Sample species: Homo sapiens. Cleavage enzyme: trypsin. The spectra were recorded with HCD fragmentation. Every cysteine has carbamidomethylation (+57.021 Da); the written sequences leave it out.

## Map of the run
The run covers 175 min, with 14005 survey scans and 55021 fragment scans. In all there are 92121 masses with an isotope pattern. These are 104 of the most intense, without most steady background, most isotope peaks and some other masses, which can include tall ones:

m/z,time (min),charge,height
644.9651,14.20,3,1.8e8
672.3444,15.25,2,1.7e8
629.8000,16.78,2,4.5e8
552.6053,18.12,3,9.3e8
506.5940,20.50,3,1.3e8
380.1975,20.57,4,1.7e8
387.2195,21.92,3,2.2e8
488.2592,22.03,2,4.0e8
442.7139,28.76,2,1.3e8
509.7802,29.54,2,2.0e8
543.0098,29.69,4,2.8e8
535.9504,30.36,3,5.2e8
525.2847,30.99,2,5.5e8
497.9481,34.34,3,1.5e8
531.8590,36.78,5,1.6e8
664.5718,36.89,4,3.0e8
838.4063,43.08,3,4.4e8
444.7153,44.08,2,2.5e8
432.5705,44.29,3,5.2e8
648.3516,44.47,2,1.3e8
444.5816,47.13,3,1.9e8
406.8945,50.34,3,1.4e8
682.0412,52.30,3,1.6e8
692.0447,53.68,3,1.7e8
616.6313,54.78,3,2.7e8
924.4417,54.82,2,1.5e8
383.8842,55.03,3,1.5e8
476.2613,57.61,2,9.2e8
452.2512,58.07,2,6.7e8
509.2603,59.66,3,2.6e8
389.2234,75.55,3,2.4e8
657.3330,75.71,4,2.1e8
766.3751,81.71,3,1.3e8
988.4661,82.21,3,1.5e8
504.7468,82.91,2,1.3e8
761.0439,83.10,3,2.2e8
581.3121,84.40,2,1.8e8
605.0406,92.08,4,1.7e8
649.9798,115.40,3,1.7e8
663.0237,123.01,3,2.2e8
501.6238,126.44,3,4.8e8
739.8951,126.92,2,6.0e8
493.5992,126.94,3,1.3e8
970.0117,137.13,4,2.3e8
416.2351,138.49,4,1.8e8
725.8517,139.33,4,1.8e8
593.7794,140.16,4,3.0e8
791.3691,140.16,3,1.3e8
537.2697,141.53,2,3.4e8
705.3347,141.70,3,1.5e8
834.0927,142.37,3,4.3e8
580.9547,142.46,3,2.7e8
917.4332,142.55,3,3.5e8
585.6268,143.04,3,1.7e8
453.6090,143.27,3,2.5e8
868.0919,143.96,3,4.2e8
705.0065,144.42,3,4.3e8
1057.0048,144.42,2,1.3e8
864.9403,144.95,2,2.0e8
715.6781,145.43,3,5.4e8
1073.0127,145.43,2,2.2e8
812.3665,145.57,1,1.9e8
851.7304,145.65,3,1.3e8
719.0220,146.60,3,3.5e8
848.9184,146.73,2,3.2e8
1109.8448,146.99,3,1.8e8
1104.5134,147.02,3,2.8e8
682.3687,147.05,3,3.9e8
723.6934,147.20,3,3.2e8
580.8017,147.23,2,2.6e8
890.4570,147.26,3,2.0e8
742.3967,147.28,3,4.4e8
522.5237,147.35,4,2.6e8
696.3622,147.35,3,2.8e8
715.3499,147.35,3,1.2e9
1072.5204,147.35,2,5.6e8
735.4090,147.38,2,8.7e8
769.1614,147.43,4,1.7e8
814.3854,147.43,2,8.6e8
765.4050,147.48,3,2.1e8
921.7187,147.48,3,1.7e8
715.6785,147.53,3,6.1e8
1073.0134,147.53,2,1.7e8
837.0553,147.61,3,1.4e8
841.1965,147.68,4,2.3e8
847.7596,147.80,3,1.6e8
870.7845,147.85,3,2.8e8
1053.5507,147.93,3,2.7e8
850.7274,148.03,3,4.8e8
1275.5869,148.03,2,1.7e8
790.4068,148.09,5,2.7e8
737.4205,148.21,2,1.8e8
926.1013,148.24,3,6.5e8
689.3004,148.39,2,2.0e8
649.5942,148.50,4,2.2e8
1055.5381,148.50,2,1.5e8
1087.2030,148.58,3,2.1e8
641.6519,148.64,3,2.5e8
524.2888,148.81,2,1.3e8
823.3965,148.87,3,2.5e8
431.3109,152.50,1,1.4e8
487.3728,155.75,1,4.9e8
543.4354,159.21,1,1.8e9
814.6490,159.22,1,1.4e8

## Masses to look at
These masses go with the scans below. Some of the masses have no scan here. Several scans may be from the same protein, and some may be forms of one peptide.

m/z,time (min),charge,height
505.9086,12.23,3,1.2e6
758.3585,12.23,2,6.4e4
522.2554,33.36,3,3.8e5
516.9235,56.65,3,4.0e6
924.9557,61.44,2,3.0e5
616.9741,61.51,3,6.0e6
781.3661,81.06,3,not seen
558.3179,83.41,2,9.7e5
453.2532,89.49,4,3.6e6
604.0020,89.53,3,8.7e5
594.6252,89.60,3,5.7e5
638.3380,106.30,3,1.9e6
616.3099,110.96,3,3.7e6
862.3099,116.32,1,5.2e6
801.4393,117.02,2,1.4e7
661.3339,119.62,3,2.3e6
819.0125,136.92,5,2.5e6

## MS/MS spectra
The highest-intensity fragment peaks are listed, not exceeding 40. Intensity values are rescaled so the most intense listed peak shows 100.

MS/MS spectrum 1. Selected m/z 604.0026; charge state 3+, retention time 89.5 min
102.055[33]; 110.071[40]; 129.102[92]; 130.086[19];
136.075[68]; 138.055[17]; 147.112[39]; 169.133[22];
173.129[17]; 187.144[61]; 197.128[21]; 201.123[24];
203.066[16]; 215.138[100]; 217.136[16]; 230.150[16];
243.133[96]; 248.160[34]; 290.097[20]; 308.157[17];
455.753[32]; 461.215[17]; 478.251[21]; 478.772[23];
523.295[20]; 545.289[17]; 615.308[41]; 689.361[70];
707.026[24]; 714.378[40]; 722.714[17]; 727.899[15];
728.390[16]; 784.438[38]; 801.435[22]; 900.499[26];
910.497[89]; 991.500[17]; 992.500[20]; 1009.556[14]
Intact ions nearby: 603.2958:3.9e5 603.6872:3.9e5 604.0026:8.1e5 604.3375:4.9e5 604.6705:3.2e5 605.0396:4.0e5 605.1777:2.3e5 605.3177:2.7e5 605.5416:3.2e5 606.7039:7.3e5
Suggested sequence: LEISTKEVPVVHTETK
Confidence: very strong
Protein: Band 4.1-like protein 3 (EPB41L3, Q9Y2J2)
Interpreted peaks: 147.112 y1 | 248.160 y2 | 478.251 y4 | 615.308 y5 | 308.157 y5^2+ | 714.378 y6 | 910.497 y8 | 455.753 y8^2+ | 1009.556 y9 | 727.899 y13^2+ | 784.438 y14^2+ | 523.295 y14^3+ | 243.133 b2 | 801.435 b7 | 900.499 b8 | 129.102 y1-18 | 130.086 y1-17 | 230.150 y2-18 | 215.138 a2 | 169.133 internal VP-28 | 173.129 internal IS-28 | 197.128 internal VP | 201.123 internal IS | 102.055 Imm-E | 110.071 Imm-H

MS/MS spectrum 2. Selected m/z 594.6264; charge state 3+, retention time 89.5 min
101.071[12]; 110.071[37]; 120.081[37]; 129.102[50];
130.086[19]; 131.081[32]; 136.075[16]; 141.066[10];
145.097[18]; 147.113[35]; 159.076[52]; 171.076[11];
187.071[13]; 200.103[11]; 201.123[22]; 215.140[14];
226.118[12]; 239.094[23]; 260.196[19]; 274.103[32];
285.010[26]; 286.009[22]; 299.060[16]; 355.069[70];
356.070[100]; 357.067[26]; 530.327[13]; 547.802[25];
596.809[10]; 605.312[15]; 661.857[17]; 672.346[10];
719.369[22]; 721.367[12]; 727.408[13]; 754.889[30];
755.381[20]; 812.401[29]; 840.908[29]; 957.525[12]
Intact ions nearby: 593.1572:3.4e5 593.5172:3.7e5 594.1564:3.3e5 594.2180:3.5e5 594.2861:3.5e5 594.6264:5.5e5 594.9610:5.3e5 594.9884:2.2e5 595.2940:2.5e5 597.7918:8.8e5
Suggested sequence: TGDADIDHDQALAQAIK
Confidence: very strong
Protein: Band 4.1-like protein 3 (EPB41L3, Q9Y2J2)
Interpreted peaks: 147.113 y1 | 260.196 y2 | 530.327 y5 | 957.525 y9 | 547.802 y10^2+ | 605.312 y11^2+ | 661.857 y12^2+ | 719.369 y13^2+ | 754.889 y14^2+ | 812.401 y15^2+ | 840.908 y16^2+ | 159.076 b2 | 274.103 b3 | 129.102 y1-18 | 130.086 y1-17 | 596.809 y11-17^2+ | 141.066 b2-18 | 131.081 a2 | 187.071 internal DA | 200.103 internal QA | 101.071 Imm-Q | 110.071 Imm-H

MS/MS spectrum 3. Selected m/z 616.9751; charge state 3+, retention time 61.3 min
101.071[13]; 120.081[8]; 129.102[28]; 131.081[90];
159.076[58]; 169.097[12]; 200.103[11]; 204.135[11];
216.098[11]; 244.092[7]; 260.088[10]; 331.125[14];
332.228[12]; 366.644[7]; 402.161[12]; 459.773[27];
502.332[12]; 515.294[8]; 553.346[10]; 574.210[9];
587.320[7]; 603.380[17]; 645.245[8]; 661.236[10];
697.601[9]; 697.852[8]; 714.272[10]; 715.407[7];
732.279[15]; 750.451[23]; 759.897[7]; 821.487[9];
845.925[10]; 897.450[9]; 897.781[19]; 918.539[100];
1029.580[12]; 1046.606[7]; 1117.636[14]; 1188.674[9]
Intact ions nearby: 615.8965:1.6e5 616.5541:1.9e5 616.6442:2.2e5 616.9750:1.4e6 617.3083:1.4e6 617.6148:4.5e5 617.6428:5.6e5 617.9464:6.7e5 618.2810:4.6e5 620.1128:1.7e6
Suggested sequence: SAGDSGDAAAQPAFTGIKGK
Confidence: very strong
Protein: Band 4.1-like protein 3 (EPB41L3, Q9Y2J2)
Interpreted peaks: 204.135 y2 | 332.228 y3 | 502.332 y5 | 603.380 y6 | 750.451 y7 | 821.487 y8 | 918.539 y9 | 459.773 y9^2+ | 1046.606 y10 | 1117.636 y11 | 1188.674 y12 | 759.897 y16^2+ | 845.925 y18^2+ | 159.076 b2 | 216.098 b3 | 331.125 b4 | 661.236 b8 | 732.279 b9 | 129.102 y1-18 | 1029.580 y10-17 | 515.294 y10-17^2+ | 714.272 b9-18 | 131.081 a2 | 169.097 internal PA | 200.103 internal AQ | 244.092 internal AGD | 260.088 internal GDS | 587.320 internal PAFTGI | 101.071 Imm-Q | 120.081 Imm-F

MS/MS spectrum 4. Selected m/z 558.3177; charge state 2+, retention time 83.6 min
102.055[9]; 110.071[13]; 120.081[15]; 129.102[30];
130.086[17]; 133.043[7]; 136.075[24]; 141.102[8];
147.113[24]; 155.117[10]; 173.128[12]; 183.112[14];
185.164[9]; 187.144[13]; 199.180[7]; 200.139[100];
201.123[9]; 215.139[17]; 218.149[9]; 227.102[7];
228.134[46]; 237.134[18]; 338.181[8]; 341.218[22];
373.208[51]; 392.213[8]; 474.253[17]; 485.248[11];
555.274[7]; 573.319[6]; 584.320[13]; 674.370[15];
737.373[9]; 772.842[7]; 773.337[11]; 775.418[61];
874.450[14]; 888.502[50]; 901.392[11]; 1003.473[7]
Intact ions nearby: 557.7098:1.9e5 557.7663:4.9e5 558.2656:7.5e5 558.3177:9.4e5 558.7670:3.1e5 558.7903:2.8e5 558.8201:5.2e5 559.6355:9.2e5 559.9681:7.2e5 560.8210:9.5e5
Suggested sequence: NLITTVTPEK
Confidence: very strong
Protein: Band 4.1-like protein 3 (EPB41L3, Q9Y2J2)
Interpreted peaks: 147.113 y1 | 373.208 y3 | 474.253 y4 | 573.319 y5 | 674.370 y6 | 775.418 y7 | 888.502 y8 | 228.134 b2 | 341.218 b3 | 129.102 y1-18 | 130.086 y1-17 | 200.139 a2 | 173.128 internal TV-28 | 183.112 internal TV-18 | 187.144 internal IT-28 | 201.123 internal TV | 215.139 internal IT | 227.102 internal PE | 102.055 Imm-E

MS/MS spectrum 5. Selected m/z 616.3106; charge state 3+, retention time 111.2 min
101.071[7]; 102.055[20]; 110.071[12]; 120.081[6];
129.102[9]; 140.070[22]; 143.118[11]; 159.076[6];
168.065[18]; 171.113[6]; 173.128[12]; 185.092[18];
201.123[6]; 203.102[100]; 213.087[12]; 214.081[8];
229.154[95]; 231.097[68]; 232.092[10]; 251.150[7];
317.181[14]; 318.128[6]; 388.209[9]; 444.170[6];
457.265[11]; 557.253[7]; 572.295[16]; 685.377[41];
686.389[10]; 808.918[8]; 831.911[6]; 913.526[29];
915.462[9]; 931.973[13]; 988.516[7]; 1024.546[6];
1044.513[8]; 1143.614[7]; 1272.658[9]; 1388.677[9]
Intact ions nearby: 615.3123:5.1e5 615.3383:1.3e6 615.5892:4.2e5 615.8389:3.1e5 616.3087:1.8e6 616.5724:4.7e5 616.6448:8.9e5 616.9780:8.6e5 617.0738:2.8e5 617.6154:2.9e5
Suggested sequence: TESSGIETEPTVHHLPL
Confidence: strong
Protein: Band 4.1-like protein 3 (EPB41L3, Q9Y2J2)
Interpreted peaks: 229.154 y2 | 913.526 y8 | 457.265 y8^2+ | 1143.614 y10 | 1272.658 y11 | 808.918 y15^2+ | 231.097 b2 | 318.128 b3 | 1024.546 y9-18 | 213.087 b2-18 | 444.170 b5-18 | 557.253 b6-18 | 203.102 a2 | 143.118 internal GI-28 | 171.113 internal GI | 173.128 internal TV-28 | 201.123 internal TV | 214.081 internal SSG-18 | 232.092 internal SSG | 251.150 internal HL | 388.209 internal HHL | 572.295 internal PTVHH | 685.377 internal PTVHHL | 102.055 Imm-E | 110.071 Imm-H

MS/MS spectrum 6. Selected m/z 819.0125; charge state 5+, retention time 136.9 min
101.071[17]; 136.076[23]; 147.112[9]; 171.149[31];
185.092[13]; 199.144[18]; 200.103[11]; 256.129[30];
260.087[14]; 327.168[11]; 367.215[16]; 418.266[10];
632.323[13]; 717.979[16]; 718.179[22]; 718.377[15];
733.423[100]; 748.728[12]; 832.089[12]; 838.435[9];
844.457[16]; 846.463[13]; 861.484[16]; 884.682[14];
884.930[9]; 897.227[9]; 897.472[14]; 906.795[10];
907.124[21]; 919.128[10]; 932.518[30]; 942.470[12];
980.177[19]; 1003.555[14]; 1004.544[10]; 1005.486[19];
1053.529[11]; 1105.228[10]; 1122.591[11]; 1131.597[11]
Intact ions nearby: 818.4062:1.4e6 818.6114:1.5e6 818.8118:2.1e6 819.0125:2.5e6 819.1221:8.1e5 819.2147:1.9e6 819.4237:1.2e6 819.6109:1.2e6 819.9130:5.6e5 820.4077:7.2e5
Suggested sequence: VVQETVLVEERRVVHASGDASYSAGDSGDAAAQPAFTGIK isolated at M+3
Confidence: strong
Protein: Band 4.1-like protein 3 (EPB41L3, Q9Y2J2)
Interpreted peaks: 147.112 y1 | 418.266 y4 | 733.423 y7 | 367.215 y7^2+ | 861.484 y8 | 932.518 y9 | 1003.555 y10 | 199.144 b2 | 1131.597 b21^2+ | 919.128 b26^3+ | 1005.486 b29^3+ | 844.457 y8-17 | 1122.591 b21-18^2+ | 171.149 a2 | 200.103 internal AQ | 260.087 internal SGD | 101.071 Imm-Q | 136.076 Imm-Y

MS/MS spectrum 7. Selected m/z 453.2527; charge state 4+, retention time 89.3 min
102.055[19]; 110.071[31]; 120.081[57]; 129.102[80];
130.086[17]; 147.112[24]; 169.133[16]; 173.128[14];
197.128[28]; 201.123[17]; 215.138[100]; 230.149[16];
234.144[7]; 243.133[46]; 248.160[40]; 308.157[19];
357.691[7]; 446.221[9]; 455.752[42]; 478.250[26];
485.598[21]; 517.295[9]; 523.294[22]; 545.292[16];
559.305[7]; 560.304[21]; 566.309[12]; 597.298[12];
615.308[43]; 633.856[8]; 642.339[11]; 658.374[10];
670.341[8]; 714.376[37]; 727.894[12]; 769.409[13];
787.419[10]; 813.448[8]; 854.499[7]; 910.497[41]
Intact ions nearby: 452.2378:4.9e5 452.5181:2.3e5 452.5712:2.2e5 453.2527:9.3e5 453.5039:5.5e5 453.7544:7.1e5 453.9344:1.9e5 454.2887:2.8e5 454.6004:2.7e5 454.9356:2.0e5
Same neutral mass as scan 1, in a different charge state and at about the same time. Recurring here: scan 1's y4, y5, y5^2+, y6, y8, y8^2+, y13^2+ and y14^3+.
Suggested sequence: LEISTKEVPVVHTETK
Confidence: very strong
Protein: Band 4.1-like protein 3 (EPB41L3, Q9Y2J2)
Interpreted peaks: 147.112 y1 | 248.160 y2 | 478.250 y4 | 615.308 y5 | 308.157 y5^2+ | 714.376 y6 | 357.691 y6^2+ | 813.448 y7 | 910.497 y8 | 455.752 y8^2+ | 633.856 y11^2+ | 727.894 y13^2+ | 485.598 y13^3+ | 523.294 y14^3+ | 566.309 y15^3+ | 243.133 b2 | 129.102 y1-18 | 130.086 y1-17 | 230.149 y2-18 | 597.298 y5-18 | 215.138 a2 | 169.133 internal VP-28 | 173.128 internal IS-28 | 197.128 internal VP | 201.123 internal IS | 446.221 internal STKE | 102.055 Imm-E | 110.071 Imm-H

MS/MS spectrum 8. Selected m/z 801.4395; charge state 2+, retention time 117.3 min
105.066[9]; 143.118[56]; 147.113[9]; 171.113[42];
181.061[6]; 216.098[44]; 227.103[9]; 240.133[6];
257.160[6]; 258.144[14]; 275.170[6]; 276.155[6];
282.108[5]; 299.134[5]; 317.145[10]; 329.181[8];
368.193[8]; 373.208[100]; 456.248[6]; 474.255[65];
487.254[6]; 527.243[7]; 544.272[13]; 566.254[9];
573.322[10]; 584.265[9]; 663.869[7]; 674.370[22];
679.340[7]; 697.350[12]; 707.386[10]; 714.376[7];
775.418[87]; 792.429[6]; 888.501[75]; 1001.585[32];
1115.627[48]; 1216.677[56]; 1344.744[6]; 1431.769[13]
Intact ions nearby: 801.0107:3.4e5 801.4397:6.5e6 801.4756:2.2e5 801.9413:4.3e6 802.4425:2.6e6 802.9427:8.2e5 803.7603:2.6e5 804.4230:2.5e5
Against scan 4, this peptide measures about 486.24 Da heavier. The peaks in common include scan 4's y1, y3, y4, y5, y6, y7 and y8. Shifted by that mass: that scan's b2 to 714.376 (b7 here).
Suggested sequence: GISQTNLITTVTPEK
Confidence: very strong
Protein: Band 4.1-like protein 3 (EPB41L3, Q9Y2J2)
Interpreted peaks: 147.113 y1 | 276.155 y2 | 373.208 y3 | 474.255 y4 | 573.322 y5 | 674.370 y6 | 775.418 y7 | 888.501 y8 | 1001.585 y9 | 1115.627 y10 | 1216.677 y11 | 1344.744 y12 | 1431.769 y13 | 171.113 b2 | 258.144 b3 | 487.254 b5 | 714.376 b7 | 456.248 y4-18 | 663.869 y12-18^2+ | 707.386 y13-18^2+ | 240.133 b3-18 | 368.193 b4-18 | 584.265 b6-17 | 697.350 b7-17 | 143.118 a2 | 792.429 precursor-18^2+ | 216.098 internal SQ | 227.103 internal PE | 299.134 internal SQT-18 | 317.145 internal SQT | 329.181 internal ISQ

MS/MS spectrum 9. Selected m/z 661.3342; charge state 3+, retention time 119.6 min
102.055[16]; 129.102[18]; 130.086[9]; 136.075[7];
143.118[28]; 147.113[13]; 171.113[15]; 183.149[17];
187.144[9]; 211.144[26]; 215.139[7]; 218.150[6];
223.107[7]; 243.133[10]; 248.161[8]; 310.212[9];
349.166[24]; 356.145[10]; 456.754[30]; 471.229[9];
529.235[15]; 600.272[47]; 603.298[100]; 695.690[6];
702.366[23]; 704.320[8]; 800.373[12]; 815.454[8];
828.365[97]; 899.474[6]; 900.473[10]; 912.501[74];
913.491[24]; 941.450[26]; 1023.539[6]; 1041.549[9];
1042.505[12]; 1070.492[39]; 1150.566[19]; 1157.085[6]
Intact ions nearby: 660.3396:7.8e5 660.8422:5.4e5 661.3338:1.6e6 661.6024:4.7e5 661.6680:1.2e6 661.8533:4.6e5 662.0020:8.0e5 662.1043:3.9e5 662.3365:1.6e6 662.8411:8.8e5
Suggested sequence: RQEDAPMIEPLVPEETK
Confidence: very strong
Protein: Band 4.1-like protein 3 (EPB41L3, Q9Y2J2)
Interpreted peaks: 147.113 y1 | 248.161 y2 | 603.298 y5 | 702.366 y6 | 815.454 y7 | 912.501 y8 | 456.754 y8^2+ | 1041.549 y9 | 529.235 b4 | 600.272 b5 | 349.166 b6^2+ | 828.365 b7 | 941.450 b8 | 471.229 b8^2+ | 1070.492 b9 | 129.102 y1-18 | 130.086 y1-17 | 1023.539 y9-18 | 800.373 a7 | 183.149 internal PL-28 | 211.144 internal PL | 215.139 internal IE-28 | 243.133 internal IE | 310.212 internal PLV | 356.145 internal PEE | 102.055 Imm-E

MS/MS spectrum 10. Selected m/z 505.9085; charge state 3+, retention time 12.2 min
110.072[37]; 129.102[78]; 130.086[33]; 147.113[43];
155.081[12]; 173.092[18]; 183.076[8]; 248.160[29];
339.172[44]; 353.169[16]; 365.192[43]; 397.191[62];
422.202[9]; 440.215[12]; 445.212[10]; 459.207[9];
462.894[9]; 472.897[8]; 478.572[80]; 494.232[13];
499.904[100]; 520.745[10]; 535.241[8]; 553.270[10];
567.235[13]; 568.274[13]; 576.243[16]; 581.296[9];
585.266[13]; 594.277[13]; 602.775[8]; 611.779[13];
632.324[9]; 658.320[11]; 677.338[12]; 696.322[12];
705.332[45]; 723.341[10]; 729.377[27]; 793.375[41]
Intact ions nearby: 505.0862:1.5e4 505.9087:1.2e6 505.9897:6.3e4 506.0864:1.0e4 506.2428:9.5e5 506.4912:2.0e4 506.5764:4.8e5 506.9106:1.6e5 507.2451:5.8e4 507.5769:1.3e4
Suggested sequence: EAKEQHPDM(ox)SVTK
Confidence: very strong
Protein: Band 4.1-like protein 3 (EPB41L3, Q9Y2J2) (or a close relative)
Interpreted peaks: 147.113 y1 | 248.160 y2 | 581.296 y5 | 696.322 y6 | 793.375 y7 | 397.191 y7^2+ | 594.277 y10^2+ | 658.320 y11^2+ | 462.894 y12^3+ | 723.341 b6 | 129.102 y1-18 | 130.086 y1-17 | 632.324 y6-64 | 729.377 y7-64 | 365.192 y7-64^2+ | 520.745 y9-18^2+ | 585.266 y10-18^2+ | 183.076 b2-18 | 440.215 b4-18 | 568.274 b5-18 | 705.332 b6-18 | 353.169 b6-18^2+ | 459.207 b8-18^2+ | 576.243 b10-18^2+ | 173.092 a2 | 499.904 precursor-18^3+ | 110.072 Imm-H

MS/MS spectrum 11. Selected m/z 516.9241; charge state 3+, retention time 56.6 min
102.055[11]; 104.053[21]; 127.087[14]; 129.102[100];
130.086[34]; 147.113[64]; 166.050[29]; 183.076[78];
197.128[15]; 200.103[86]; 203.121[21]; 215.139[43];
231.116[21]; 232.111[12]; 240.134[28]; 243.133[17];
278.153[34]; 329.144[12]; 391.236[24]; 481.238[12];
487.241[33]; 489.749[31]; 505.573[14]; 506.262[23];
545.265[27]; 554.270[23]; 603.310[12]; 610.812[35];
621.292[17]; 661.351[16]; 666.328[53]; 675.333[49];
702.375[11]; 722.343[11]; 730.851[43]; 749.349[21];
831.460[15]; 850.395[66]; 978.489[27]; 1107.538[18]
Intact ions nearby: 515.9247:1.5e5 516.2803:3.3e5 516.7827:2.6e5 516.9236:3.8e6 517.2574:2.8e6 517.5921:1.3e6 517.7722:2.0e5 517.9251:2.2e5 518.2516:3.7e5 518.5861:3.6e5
Suggested sequence: AQELEKTQDDLMK
Confidence: very strong
Protein: Band 4.1-like protein 3 (EPB41L3, Q9Y2J2)
Interpreted peaks: 147.113 y1 | 278.153 y2 | 391.236 y3 | 506.262 y4 | 621.292 y5 | 749.349 y6 | 850.395 y7 | 978.489 y8 | 489.749 y8^2+ | 1107.538 y9 | 554.270 y9^2+ | 610.812 y10^2+ | 675.333 y11^2+ | 200.103 b2 | 329.144 b3 | 129.102 y1-18 | 130.086 y1-17 | 481.238 y8-17^2+ | 545.265 y9-18^2+ | 666.328 y11-18^2+ | 730.851 y12-17^2+ | 183.076 b2-17 | 215.139 internal EL-28 | 243.133 internal EL | 102.055 Imm-E | 104.053 Imm-M

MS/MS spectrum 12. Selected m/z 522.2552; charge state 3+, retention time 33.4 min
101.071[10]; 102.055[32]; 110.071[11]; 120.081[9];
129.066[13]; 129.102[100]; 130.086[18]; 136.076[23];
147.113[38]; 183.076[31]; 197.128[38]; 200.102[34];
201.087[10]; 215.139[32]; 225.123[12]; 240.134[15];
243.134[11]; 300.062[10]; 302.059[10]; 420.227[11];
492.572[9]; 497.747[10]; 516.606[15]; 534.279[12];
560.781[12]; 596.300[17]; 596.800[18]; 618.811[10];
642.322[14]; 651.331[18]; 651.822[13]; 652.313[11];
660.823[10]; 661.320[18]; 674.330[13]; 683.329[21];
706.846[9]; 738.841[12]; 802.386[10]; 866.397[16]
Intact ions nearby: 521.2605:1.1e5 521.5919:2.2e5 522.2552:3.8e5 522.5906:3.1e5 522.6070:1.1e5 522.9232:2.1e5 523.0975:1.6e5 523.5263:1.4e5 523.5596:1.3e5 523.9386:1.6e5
Against scan 11, this peptide measures about 15.99 Da heavier. The peaks in common include that scan's b2 and y1. Shifted by that mass, divided by the ion's charge: scan 11's y7 to 866.397, y8^2+ to 497.747, y10^2+ to 618.811, y11^2+ to 683.329.
Suggested sequence: AQELEKTQDDLM(ox)K
Confidence: strong
Protein: Band 4.1-like protein 3 (EPB41L3, Q9Y2J2)
Interpreted peaks: 147.113 y1 | 866.397 y7 | 497.747 y8^2+ | 618.811 y10^2+ | 683.329 y11^2+ | 200.102 b2 | 129.102 y1-18 | 130.086 y1-17 | 651.331 y11-64^2+ | 674.330 y11-18^2+ | 738.841 y12-17^2+ | 183.076 b2-17 | 101.071 Imm-Q | 102.055 Imm-E

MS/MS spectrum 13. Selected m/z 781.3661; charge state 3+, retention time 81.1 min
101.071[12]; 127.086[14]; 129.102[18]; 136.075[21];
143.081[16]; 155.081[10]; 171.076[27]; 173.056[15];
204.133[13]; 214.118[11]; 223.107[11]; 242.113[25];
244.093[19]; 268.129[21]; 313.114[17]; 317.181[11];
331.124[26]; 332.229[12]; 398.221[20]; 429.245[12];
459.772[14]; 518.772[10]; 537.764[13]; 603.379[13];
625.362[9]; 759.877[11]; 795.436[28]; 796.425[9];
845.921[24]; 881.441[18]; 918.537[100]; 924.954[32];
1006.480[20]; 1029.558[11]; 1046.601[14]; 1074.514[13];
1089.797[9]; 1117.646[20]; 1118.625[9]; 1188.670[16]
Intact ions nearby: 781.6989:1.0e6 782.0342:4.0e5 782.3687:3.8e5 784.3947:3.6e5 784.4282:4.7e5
Against scan 3, the neutral mass is about 493.17 Da heavier. The peaks in common include scan 3's y3, y6, y9, y9^2+, y10, y11, y12 and y18^2+. Shifted by that mass, divided by the ion's charge: that scan's y16^2+ to 1006.480 (y21^2+ here).
Suggested sequence: GDASYSAGDSGDAAAQPAFTGIKGK
Confidence: very strong
Protein: Band 4.1-like protein 3 (EPB41L3, Q9Y2J2)
Interpreted peaks: 204.133 y2 | 332.229 y3 | 603.379 y6 | 918.537 y9 | 459.772 y9^2+ | 1046.601 y10 | 1117.646 y11 | 1188.670 y12 | 845.921 y18^2+ | 881.441 y19^2+ | 924.954 y20^2+ | 1006.480 y21^2+ | 173.056 b2 | 244.093 b3 | 331.124 b4 | 129.102 y1-18 | 1029.558 y10-17 | 313.114 b4-18 | 143.081 internal AA | 214.118 internal AAA | 101.071 Imm-Q | 136.075 Imm-Y

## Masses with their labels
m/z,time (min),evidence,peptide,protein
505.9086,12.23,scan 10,EAKEQHPDM(ox)SVTK,EPB41L3 (or a close relative)
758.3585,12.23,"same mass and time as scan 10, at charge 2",EAKEQHPDM(ox)SVTK,EPB41L3 (or a close relative)
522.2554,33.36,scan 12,AQELEKTQDDLM(ox)K,EPB41L3
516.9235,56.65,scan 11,AQELEKTQDDLMK,EPB41L3
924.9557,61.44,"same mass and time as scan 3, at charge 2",SAGDSGDAAAQPAFTGIKGK,EPB41L3
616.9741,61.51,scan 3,SAGDSGDAAAQPAFTGIKGK,EPB41L3
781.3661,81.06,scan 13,GDASYSAGDSGDAAAQPAFTGIKGK,EPB41L3
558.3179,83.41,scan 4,NLITTVTPEK,EPB41L3
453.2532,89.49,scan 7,LEISTKEVPVVHTETK,EPB41L3
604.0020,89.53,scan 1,LEISTKEVPVVHTETK,EPB41L3
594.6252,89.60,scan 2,TGDADIDHDQALAQAIK,EPB41L3
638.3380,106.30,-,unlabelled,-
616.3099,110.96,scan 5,TESSGIETEPTVHHLPL,EPB41L3
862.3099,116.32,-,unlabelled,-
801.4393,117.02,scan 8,GISQTNLITTVTPEK,EPB41L3
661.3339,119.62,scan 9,RQEDAPMIEPLVPEETK,EPB41L3
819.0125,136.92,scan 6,VVQETVLVEERRVVHASGDASYSAGDSGDAAAQPAFTGIK isolated at M+3,EPB41L3

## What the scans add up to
- Scans 1, 2, 3, 4, 5, 6, 7, 8, 9, 10, 11, 12 and 13: 11 peptides of Band 4.1-like protein 3 (EPB41L3, Q9Y2J2). These scans cover residues 458-472, 718-730, 769-785, 830-846, 851-892, 968-983 and 1042-1071 of its 1087 residues. 1 of the peptides could also come from a close relative.